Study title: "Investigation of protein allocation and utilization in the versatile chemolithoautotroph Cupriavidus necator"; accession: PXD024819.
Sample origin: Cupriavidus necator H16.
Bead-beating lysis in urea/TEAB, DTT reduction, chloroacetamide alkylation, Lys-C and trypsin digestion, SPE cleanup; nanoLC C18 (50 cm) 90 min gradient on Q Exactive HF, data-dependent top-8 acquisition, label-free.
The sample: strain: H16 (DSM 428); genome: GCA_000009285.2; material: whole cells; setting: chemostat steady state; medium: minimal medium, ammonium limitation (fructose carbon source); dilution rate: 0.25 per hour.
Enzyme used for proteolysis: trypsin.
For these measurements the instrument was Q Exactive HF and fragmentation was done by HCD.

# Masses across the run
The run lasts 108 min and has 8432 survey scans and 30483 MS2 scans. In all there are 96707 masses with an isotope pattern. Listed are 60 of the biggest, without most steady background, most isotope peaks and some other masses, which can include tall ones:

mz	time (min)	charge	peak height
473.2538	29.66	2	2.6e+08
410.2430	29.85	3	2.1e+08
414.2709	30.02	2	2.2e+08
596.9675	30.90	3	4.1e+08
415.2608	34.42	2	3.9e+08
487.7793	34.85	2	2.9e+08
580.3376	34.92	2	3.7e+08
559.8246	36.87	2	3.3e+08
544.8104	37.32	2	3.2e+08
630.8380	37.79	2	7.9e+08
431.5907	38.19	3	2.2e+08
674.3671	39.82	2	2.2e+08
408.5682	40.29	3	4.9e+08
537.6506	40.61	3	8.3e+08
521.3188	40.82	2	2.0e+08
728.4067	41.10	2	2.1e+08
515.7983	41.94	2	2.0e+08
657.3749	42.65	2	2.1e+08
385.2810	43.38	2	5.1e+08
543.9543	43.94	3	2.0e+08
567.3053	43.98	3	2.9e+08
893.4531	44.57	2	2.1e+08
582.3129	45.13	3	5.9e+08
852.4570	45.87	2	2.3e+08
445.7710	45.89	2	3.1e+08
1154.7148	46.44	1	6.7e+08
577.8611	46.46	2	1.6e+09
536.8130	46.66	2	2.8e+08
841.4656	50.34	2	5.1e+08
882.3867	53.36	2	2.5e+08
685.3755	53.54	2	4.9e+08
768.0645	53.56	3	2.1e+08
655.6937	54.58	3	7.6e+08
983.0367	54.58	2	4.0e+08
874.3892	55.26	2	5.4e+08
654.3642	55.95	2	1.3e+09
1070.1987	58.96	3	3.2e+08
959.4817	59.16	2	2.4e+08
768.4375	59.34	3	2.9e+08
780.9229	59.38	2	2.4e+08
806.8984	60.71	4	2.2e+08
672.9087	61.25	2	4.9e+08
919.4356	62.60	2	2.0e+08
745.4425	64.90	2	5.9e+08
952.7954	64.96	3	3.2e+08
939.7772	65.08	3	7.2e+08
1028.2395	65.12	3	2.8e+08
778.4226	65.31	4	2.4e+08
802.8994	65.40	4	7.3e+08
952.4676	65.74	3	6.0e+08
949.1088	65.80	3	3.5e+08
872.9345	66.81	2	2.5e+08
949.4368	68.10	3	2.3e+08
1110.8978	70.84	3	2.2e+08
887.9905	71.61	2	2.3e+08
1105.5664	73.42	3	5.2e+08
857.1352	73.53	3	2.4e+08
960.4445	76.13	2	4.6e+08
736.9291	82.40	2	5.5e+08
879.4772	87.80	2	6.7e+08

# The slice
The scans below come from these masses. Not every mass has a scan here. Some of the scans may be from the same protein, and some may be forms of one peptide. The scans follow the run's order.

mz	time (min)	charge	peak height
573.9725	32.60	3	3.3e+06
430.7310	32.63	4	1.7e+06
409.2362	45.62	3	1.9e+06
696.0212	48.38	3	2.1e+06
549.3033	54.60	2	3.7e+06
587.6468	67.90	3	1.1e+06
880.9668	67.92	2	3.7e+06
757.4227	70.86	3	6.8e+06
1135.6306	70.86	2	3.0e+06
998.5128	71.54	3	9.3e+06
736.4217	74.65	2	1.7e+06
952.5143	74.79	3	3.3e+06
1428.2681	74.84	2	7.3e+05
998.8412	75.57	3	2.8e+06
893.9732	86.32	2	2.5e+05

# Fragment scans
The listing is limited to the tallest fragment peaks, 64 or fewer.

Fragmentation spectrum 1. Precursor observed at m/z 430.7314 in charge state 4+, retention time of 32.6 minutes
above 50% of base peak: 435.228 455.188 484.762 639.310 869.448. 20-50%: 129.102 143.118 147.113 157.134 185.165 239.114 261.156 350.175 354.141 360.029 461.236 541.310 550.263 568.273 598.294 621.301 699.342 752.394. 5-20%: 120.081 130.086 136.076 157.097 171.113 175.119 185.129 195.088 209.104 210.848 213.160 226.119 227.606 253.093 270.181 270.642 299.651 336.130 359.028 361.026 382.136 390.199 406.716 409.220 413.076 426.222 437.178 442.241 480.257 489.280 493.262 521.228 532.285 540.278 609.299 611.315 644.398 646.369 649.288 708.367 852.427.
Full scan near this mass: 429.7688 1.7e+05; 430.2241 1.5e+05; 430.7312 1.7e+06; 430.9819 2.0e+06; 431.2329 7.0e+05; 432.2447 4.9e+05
Peptide candidates:
1. THDTLALVGLTHAENK, probability 99%
Peak annotations: {"y1-H2O": 129.102, "y1-NH3": 130.086, "internal-GL-CO": 143.118, "y1": 147.113, "internal-VG": 157.097, "internal-LA-CO": 157.134, "internal-GL": 171.113, "internal-LA": 185.129, "internal-LV-CO": 185.165, "internal-HA": 209.104, "internal-LV": 213.160, "b2": 239.114, "internal-HD": 253.093, "y2": 261.156, "internal-LVG": 270.181, "y5^2": 299.651, "b3-H2O": 336.130, "y6^2": 350.175, "b3": 354.141, "y3": 390.199, "y7^2": 406.716, "internal-GLTH": 409.220, "y8^2": 435.228, "b4-H2O": 437.178, "b4": 455.188, "y4": 461.236, "y9^2": 484.762, "a5": 540.278, "b5-H2O": 550.263, "b5": 568.273, "y5": 598.294, "a6": 611.315, "b6-H2O": 621.301, "b6": 639.310, "y6": 699.342, "b7": 752.394, "y8-NH3": 852.427, "y8": 869.448}

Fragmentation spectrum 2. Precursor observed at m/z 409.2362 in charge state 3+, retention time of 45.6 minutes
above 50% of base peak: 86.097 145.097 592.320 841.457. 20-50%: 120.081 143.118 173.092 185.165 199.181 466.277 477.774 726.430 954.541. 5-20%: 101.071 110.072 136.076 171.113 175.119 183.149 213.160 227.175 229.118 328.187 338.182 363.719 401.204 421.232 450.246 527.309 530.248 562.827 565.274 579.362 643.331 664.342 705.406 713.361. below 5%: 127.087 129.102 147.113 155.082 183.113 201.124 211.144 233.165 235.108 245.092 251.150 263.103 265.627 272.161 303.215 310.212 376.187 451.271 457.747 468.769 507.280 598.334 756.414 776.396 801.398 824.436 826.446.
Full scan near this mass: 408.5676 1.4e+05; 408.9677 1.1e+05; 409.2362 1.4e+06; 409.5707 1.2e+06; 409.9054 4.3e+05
Peptide candidates:
1. TAVLDFLYRK, probability 99%
Peak annotations: {"imm L/I": 86.097, "imm F": 120.081, "y1-H2O": 129.102, "imm Y": 136.076, "internal-AV-CO": 143.118, "a2": 145.097, "y1": 147.113, "b2-H2O": 155.082, "internal-AV": 171.113, "b2": 173.092, "internal-VL-CO": 185.165, "internal-LD-CO": 201.124, "internal-VL": 213.160, "internal-LD": 229.118, "internal-DF-CO": 235.108, "internal-DF": 263.103, "b3": 272.161, "y2": 303.215, "internal-VLD": 328.187, "y5^2": 363.719, "internal-LDF": 376.187, "y6^2": 421.232, "y3": 466.277, "y7-H2O^2": 468.769, "y7^2": 477.774, "y8^2": 527.309, "y9^2": 562.827, "y4": 579.362, "y5": 726.430, "y6-NH3": 824.436, "y6": 841.457, "y7": 954.541}

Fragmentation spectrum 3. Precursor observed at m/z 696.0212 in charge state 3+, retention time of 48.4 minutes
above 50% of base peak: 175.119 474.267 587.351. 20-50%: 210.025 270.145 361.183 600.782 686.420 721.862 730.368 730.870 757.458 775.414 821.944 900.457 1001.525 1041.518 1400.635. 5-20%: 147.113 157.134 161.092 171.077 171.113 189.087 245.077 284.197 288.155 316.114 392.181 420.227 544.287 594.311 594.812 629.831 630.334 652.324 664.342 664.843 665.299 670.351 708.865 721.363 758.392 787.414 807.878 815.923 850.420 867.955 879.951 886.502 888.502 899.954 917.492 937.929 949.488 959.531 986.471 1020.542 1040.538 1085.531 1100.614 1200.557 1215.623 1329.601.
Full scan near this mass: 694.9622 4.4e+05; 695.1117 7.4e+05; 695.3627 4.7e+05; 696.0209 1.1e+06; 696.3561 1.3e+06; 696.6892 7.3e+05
Peptide candidates:
1. STVVM(ox)VTHDVDEAVLLADR, probability 99%
Peak annotations: {"a2": 161.092, "b2-H2O": 171.077, "internal-AV": 171.113, "y1": 175.119, "b2": 189.087, "internal-DE": 245.077, "b3-H2O": 270.145, "internal-AVL": 284.197, "b3": 288.155, "internal-DEA": 316.114, "y3": 361.183, "y4": 474.267, "y5": 587.351, "b11^2": 600.782, "b12^2": 665.299, "y6": 686.420, "y7": 757.458, "y15^2": 850.420, "y16-CH4SO^2": 867.955, "y8": 886.502, "y16^2": 899.954, "y16^2 M+1": 900.457, "y17-CH4SO^2": 917.492, "y17^2": 949.488, "y9": 1001.525, "b10": 1085.531, "b11": 1200.557, "y11": 1215.623, "b12": 1329.601, "b13": 1400.635}

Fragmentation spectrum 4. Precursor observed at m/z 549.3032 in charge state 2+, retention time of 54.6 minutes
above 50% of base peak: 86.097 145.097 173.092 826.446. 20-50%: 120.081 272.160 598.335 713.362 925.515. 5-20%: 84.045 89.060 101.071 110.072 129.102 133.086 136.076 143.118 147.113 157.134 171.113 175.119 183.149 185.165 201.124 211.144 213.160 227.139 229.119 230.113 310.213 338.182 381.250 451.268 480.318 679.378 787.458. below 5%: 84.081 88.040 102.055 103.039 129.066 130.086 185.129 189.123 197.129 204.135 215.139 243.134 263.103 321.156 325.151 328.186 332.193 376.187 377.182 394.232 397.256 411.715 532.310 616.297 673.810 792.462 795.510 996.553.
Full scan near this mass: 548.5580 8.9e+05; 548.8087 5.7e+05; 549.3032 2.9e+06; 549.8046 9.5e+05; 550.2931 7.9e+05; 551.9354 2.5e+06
Relative to scan 2, this peptide measures about 128.09 Da lighter. The peaks in common include scan 2's b2 and b3. Shifted by that mass: scan 2's y2 to 175.119 (y1 here), y3 to 338.182 (y2 here), y4 to 451.268 (y3 here), y5 to 598.335 (y4 here), y6 to 713.362 (y5 here).
Peptide candidates:
1. TAVLDFLYR, probability 99%
Peak annotations: {"imm L/I": 86.097, "imm D": 88.040, "imm F": 120.081, "imm Y": 136.076, "internal-AV-CO": 143.118, "a2": 145.097, "internal-AV": 171.113, "b2": 173.092, "y1": 175.119, "internal-VL-CO": 185.165, "internal-VL": 213.160, "internal-DF": 263.103, "b3": 272.160, "y2-NH3": 321.156, "internal-VLD": 328.186, "y2": 338.182, "internal-LDF": 376.187, "y3": 451.268, "y4": 598.335, "y5": 713.362, "y6": 826.446, "y7": 925.515, "y8": 996.553}
Looks chimeric with: DLLEANAQIFTVQGK/3 at m/z 549.63, with y1 147.113, y2 204.135, b2 229.119, y3 332.193, y5 532.310, y6 679.378, y7 792.462

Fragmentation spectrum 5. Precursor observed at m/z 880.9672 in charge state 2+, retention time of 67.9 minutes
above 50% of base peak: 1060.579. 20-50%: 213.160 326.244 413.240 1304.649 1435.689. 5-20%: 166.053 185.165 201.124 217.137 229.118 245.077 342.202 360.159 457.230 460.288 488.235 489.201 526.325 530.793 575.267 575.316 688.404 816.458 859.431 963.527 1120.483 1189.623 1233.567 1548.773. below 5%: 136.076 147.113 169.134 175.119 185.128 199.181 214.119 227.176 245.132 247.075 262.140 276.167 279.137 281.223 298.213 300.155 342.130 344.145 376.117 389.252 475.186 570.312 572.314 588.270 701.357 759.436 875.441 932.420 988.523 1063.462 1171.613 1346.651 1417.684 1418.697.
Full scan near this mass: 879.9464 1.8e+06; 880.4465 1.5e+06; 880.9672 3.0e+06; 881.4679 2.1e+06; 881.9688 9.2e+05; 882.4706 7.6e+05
Peptide candidates:
1. VLLMDEPFGALDALTR, probability 99%
Peak annotations: {"y1": 175.119, "internal-AL": 185.128, "a2": 185.165, "internal-LL-CO": 199.181, "b2": 213.160, "internal-LM-CO": 217.137, "internal-LL": 227.176, "internal-DE": 245.077, "internal-LM": 245.132, "internal-MD": 247.075, "y2": 276.167, "internal-ALD": 300.155, "b3": 326.244, "internal-DEP": 342.130, "internal-LMD": 360.159, "internal-MDE": 376.117, "y3": 389.252, "y4": 460.288, "internal-LMDE": 489.201, "y10^2": 530.793, "b5": 572.314, "y5": 575.316, "y6": 688.404, "b6": 701.357, "y7": 759.436, "y8": 816.458, "y9": 963.527, "y10": 1060.579, "y11-H2O": 1171.613, "y11": 1189.623, "y12": 1304.649, "y13-H2O": 1417.684, "y13-H2O M+1": 1418.697, "y13": 1435.689, "y14": 1548.773}
Looks chimeric with: DIIAILGMDELSPEDK/2 at m/z 879.94, with y1 147.113, b2 229.118, y2 262.140, b3 342.202, b4 413.240, y4 488.235, b5 526.325, y5 575.267, y8 932.420, y9 1063.462, y10 1120.483, y11 1233.567, y12 1346.651

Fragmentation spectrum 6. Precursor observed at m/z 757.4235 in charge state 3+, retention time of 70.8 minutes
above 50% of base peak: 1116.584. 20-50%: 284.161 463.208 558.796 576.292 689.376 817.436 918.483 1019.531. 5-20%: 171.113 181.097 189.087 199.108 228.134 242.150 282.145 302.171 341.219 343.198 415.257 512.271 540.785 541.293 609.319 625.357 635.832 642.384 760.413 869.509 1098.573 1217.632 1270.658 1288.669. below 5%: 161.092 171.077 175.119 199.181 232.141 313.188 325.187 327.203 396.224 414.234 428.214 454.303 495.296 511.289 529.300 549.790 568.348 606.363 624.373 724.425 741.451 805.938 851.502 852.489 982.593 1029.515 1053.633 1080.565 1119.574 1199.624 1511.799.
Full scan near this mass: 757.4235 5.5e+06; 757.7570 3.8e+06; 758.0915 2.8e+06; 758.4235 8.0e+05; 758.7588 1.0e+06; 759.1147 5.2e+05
Peptide candidates:
1. STLLNLVAGLATPTTGALIC(cam)AGR, probability 99%
Peak annotations: {"a2": 161.092, "b2-H2O": 171.077, "internal-VA": 171.113, "y1": 175.119, "internal-TP-H2O": 181.097, "b2": 189.087, "internal-TP": 199.108, "internal-LN": 228.134, "y2": 232.141, "internal-AGL": 242.150, "b3-H2O": 284.161, "b3": 302.171, "internal-AGLA": 313.188, "internal-NLV": 327.203, "internal-LLN": 341.219, "internal-GLAT": 343.198, "b4": 415.257, "internal-PTTGA": 428.214, "internal-LLNL": 454.303, "y4": 463.208, "b5-H2O": 511.289, "b5-NH3": 512.271, "b5": 529.300, "y11-H2O^2": 549.790, "y11^2": 558.796, "y5": 576.292, "y12^2": 609.319, "b6-H2O": 624.373, "b6-NH3": 625.357, "y13-H2O^2": 635.832, "b6": 642.384, "y6": 689.376, "b7-NH3": 724.425, "b7": 741.451, "y7": 760.413, "y17-H2O^2": 805.938, "y8": 817.436, "b9-H2O": 851.502, "b9-NH3": 852.489, "b9": 869.509, "y9": 918.483, "b10": 982.593, "y10": 1019.531, "b11": 1053.633, "y11-H2O": 1098.573, "y11": 1116.584, "y12-H2O": 1199.624, "y12": 1217.632, "y13-H2O": 1270.658, "y13": 1288.669, "y16-H2O": 1511.799}

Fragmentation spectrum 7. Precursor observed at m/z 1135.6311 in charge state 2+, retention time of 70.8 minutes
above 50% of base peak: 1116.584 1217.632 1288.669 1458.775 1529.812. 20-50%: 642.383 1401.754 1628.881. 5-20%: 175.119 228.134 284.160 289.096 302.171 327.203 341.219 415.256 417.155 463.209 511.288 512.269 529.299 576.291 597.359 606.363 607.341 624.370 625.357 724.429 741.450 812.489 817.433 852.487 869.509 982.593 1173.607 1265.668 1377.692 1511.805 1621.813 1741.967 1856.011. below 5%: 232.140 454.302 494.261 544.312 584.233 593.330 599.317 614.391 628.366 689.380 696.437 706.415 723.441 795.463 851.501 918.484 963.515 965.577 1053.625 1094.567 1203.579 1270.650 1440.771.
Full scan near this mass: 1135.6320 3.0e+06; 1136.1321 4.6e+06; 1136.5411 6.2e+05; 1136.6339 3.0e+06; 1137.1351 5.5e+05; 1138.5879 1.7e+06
Same neutral mass as scan 6, in a different charge state and at about the same time. Recurring here: scan 6's y4, y5, y6, y8, y9, y11, y12 and y13.
Peptide candidates:
1. STLLNLVAGLATPTTGALIC(cam)AGR, probability 99%
Peak annotations: {"y1": 175.119, "internal-LN": 228.134, "y2": 232.140, "b3-H2O": 284.160, "internal-C(cam)AG": 289.096, "b3": 302.171, "internal-NLV": 327.203, "internal-LLN": 341.219, "b4": 415.256, "internal-LLNL": 454.302, "y4": 463.209, "b5-H2O": 511.288, "b5-NH3": 512.269, "b5": 529.299, "y5": 576.291, "a6": 614.391, "b6-H2O": 624.370, "b6-NH3": 625.357, "b6": 642.383, "y6": 689.380, "b7-H2O": 723.441, "b7-NH3": 724.429, "b7": 741.450, "b8-NH3": 795.463, "b8": 812.489, "y8": 817.433, "b9-H2O": 851.501, "b9-NH3": 852.487, "b9": 869.509, "y9": 918.484, "b10": 982.593, "b11": 1053.625, "y11": 1116.584, "y12": 1217.632, "y13-H2O": 1270.650, "y13": 1288.669, "y14": 1401.754, "y15-H2O": 1440.771, "y15": 1458.775, "y16-H2O": 1511.805, "y16": 1529.812, "y17": 1628.881, "y18": 1741.967, "y19": 1856.011}

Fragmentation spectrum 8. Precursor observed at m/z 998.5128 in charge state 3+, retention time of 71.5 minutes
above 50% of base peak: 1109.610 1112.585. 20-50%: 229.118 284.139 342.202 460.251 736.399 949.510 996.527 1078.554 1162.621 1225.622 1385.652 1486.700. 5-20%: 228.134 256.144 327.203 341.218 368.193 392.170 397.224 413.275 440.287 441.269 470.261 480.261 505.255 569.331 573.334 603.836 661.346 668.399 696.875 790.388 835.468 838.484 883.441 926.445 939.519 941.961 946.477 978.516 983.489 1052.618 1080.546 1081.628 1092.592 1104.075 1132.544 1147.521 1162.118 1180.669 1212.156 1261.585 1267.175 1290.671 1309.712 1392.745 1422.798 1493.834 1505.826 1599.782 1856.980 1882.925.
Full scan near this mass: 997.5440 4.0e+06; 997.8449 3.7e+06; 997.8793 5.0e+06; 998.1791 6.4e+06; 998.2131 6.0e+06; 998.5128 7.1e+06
Peptide candidates:
1. AVVFQNHSLLPWLTC(cam)FENVYLGVER as its M+2 isotope, probability 99%
Peak annotations: {"internal-VE": 229.118, "internal-PW-CO": 256.144, "internal-PW": 284.139, "internal-LPW": 397.224, "y4": 460.251, "y5": 573.334, "b11^2": 603.836, "b12^2": 696.875, "y6": 736.399, "y7": 835.468, "b8": 883.441, "y15^2": 941.961, "y8": 949.510, "b9-H2O": 978.516, "b9": 996.527, "y9": 1078.554, "b10-NH3": 1092.592, "b10": 1109.610, "y10": 1225.622, "y11": 1385.652, "b12": 1392.745, "y12": 1486.700, "b13": 1505.826, "y13": 1599.782, "y15": 1882.925}

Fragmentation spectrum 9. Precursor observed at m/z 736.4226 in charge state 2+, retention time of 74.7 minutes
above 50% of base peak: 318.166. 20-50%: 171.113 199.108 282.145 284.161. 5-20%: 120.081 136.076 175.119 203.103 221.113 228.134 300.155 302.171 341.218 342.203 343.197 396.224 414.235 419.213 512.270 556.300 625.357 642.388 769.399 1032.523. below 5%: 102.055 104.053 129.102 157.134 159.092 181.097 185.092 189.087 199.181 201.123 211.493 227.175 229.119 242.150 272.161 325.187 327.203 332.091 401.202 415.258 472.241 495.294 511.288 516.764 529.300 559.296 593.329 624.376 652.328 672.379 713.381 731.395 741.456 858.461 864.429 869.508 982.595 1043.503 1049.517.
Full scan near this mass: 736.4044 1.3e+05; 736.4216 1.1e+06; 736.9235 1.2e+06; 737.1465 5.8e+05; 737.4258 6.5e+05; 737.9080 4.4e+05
Against scan 7, the neutral mass is about 798.42 Da lighter. The peaks in common include that scan's b3, b4, b5, b6, b7, b9 and b10. Shifted by that mass: that scan's y11 to 318.166 (y3 here), y12 to 419.213 (y4 here), y16 to 731.395 (y8 here).
Peptide candidates:
1. STLLNLVAGLATPTT, probability 99%
Peak annotations: {"y1-H2O": 102.055, "internal-VA": 171.113, "internal-TP-H2O": 181.097, "b2": 189.087, "internal-TP": 199.108, "internal-LL-CO": 199.181, "y2-H2O": 203.103, "y2": 221.113, "internal-LL": 227.175, "internal-LN": 228.134, "internal-AGL": 242.150, "b3-H2O": 284.161, "y3-H2O": 300.155, "b3": 302.171, "y3": 318.166, "internal-NLV": 327.203, "internal-LLN": 341.218, "internal-GLAT": 343.197, "y4-H2O": 401.202, "b4": 415.258, "y4": 419.213, "y5-H2O": 472.241, "b5-H2O": 511.288, "b5-NH3": 512.270, "b5": 529.300, "b6-H2O": 624.376, "b6-NH3": 625.357, "b6": 642.388, "y8-H2O": 713.381, "y8": 731.395, "b7": 741.456, "b9": 869.508, "b10": 982.595}

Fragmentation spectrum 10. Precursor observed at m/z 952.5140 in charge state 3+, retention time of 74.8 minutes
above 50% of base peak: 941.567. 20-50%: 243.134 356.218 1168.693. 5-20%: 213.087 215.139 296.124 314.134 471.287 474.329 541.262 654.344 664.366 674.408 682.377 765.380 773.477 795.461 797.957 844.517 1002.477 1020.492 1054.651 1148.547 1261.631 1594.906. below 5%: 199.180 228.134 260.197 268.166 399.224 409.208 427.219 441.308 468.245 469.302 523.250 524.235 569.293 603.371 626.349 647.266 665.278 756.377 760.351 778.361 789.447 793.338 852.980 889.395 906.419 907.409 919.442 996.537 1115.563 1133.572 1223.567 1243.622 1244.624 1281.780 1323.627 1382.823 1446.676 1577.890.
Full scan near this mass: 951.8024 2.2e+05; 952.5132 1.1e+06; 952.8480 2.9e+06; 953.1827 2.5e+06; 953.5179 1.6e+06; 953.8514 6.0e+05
Peptide candidates:
1. LELIGDDYTLQPDTLNLPAVAETLIK, probability 99%
Peak annotations: {"internal-PD": 213.087, "a2": 215.139, "internal-LN": 228.134, "b2": 243.134, "y2": 260.197, "internal-PAV": 268.166, "internal-PDT-H2O": 296.124, "internal-PDT": 314.134, "b3": 356.218, "internal-LIGD": 399.224, "internal-PDTL": 427.219, "a4": 441.308, "internal-PAVAE": 468.245, "b4": 469.302, "y9^2": 471.287, "y4": 474.329, "internal-PDTLN": 541.262, "internal-PAVAET": 569.293, "y5": 603.371, "internal-PDTLNL": 654.344, "y6": 674.408, "b7": 756.377, "y7": 773.477, "y15-NH3^2": 789.447, "y15^2": 797.957, "y8": 844.517, "y16-H2O^2": 852.980, "b8": 919.442, "y9": 941.567, "b9-H2O": 1002.477, "b9": 1020.492, "y10": 1054.651, "b10-H2O": 1115.563, "b10": 1133.572, "y11": 1168.693, "b11-H2O": 1243.622, "b11-H2O M+1": 1244.624, "b11": 1261.631, "y12": 1281.780, "y13": 1382.823, "y15-NH3": 1577.890, "y15": 1594.906}

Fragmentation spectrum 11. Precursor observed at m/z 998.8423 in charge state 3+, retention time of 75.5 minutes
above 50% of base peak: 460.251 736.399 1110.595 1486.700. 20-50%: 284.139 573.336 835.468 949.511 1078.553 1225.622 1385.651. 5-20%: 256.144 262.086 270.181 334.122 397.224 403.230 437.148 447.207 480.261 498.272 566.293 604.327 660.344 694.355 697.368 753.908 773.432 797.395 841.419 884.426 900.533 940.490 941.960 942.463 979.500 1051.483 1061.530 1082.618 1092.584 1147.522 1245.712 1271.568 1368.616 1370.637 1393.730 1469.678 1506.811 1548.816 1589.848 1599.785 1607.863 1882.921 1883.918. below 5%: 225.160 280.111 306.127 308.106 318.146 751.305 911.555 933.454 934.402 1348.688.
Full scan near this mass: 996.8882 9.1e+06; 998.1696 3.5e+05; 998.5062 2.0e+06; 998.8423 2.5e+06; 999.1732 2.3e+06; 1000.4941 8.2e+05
Peptide candidates:
1. AVVFQN(deam)HSLLPWLTC(cam)FENVYLGVER as its M+2 isotope, probability 75%
2. AVVFQ(deam)NHSLLPWLTC(cam)FENVYLGVER as its M+2 isotope, probability 15%
Peak annotations under the best match: {"internal-PW-CO": 256.144, "internal-TC(cam)": 262.086, "b3": 270.181, "internal-C(cam)F-CO": 280.111, "internal-PW": 284.139, "internal-C(cam)F": 308.106, "internal-LPW": 397.224, "y3": 403.230, "internal-C(cam)FE": 437.148, "y4": 460.251, "internal-PWLT": 498.272, "y5": 573.336, "b11^2": 604.327, "b12^2": 697.368, "y6": 736.399, "b13^2": 753.908, "b7": 797.395, "y7": 835.468, "b8": 884.426, "y15-NH3^2": 933.454, "y15^2": 941.960, "y15^2 M+1": 942.463, "y8": 949.511, "b9-H2O": 979.500, "y9-NH3": 1061.530, "y9": 1078.553, "b10-H2O": 1092.584, "b10": 1110.595, "y10": 1225.622, "y11-NH3": 1368.616, "y11": 1385.651, "b12": 1393.730, "y12-NH3": 1469.678, "y12": 1486.700, "b13": 1506.811, "b14-H2O": 1589.848, "y13": 1599.785, "b14": 1607.863, "y15": 1882.921, "y15 M+1": 1883.918}

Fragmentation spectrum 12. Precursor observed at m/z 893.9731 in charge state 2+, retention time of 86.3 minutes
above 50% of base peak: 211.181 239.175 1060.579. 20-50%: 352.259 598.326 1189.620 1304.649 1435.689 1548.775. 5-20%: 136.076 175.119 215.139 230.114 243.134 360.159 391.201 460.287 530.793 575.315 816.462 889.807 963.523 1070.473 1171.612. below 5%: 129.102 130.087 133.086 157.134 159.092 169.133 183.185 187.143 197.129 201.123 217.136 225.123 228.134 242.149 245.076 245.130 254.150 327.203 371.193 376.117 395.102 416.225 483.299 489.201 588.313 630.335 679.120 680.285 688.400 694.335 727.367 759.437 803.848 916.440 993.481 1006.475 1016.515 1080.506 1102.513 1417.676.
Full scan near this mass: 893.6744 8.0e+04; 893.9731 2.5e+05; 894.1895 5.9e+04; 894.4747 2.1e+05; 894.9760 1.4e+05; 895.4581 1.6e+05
Compared with scan 5, the neutral mass is about 26.01 Da heavier. Recurring here: scan 5's y8, y9, y10, y10^2, y11, y12, y13 and y14. Moved by the same mass: that scan's b2 to 239.175, b3 to 352.259, b5 to 598.326, b6 to 727.367.
Peptide candidates:
1. (+26)-VLLMDEPFGALDALTR, probability 90%
Peak annotations: {"y1": 175.119, "internal-LT-CO": 187.143, "internal-LT-H2O": 197.129, "a2": 211.181, "internal-LT": 215.139, "internal-LM-CO": 217.136, "b2": 239.175, "internal-GAL": 242.149, "internal-DE": 245.076, "internal-LM": 245.130, "b3": 352.259, "internal-LMD": 360.159, "internal-ALDA": 371.193, "internal-MDE": 376.117, "y4": 460.287, "b4": 483.299, "internal-LMDE": 489.201, "y10^2": 530.793, "y5": 575.315, "b5": 598.326, "y6": 688.400, "b6": 727.367, "y7": 759.437, "y8": 816.462, "y9": 963.523, "y10": 1060.579, "y11-H2O": 1171.612, "y11": 1189.620, "y12": 1304.649, "y13-H2O": 1417.676, "y13": 1435.689, "y14": 1548.775}

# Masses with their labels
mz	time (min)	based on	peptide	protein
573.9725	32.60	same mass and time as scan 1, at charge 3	THDTLALVGLTHAENK	ABC transporter ATP-binding protein (Q0KER3)
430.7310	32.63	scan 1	THDTLALVGLTHAENK	ABC transporter ATP-binding protein (Q0KER3)
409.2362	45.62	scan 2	TAVLDFLYRK	ABC transporter ATP-binding protein (Q0KER3)
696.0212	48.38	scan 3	STVVM(ox)VTHDVDEAVLLADR	ABC transporter ATP-binding protein (Q0KER3)
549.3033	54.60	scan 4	TAVLDFLYR	ABC transporter ATP-binding protein (Q0KER3)
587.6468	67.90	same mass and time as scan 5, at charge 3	VLLMDEPFGALDALTR	ABC transporter ATP-binding protein (Q0KER3)
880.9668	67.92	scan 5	VLLMDEPFGALDALTR	ABC transporter ATP-binding protein (Q0KER3)
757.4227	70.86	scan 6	STLLNLVAGLATPTTGALIC(cam)AGR	ABC transporter ATP-binding protein (Q0KER3)
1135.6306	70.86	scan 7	STLLNLVAGLATPTTGALIC(cam)AGR	ABC transporter ATP-binding protein (Q0KER3)
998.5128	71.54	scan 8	AVVFQNHSLLPWLTC(cam)FENVYLGVER as its M+2 isotope	ABC transporter ATP-binding protein (Q0KER3)
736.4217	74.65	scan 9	STLLNLVAGLATPTT	ABC transporter ATP-binding protein (Q0KER3)
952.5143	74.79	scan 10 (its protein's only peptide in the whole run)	LELIGDDYTLQPDTLNLPAVAETLIK	thiG (rests on one peptide)
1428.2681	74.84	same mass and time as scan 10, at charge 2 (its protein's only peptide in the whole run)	LELIGDDYTLQPDTLNLPAVAETLIK	thiG (rests on one peptide)
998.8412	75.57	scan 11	AVVFQN(deam)HSLLPWLTC(cam)FENVYLGVER as its M+2 isotope (uncertain)	ABC transporter ATP-binding protein (Q0KER3)
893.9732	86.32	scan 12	(+26)-VLLMDEPFGALDALTR	ABC transporter ATP-binding protein (Q0KER3)

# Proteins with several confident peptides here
- Scans 1, 2, 3, 4, 5, 6, 7, 8, 9, 11 and 12: 8 peptides of ABC transporter ATP-binding protein (H16_A0357, Q0KER3). These scans cover residues 48-70, 80-104, 119-134, 159-174, 190-208 and 248-257 of its 267 residues.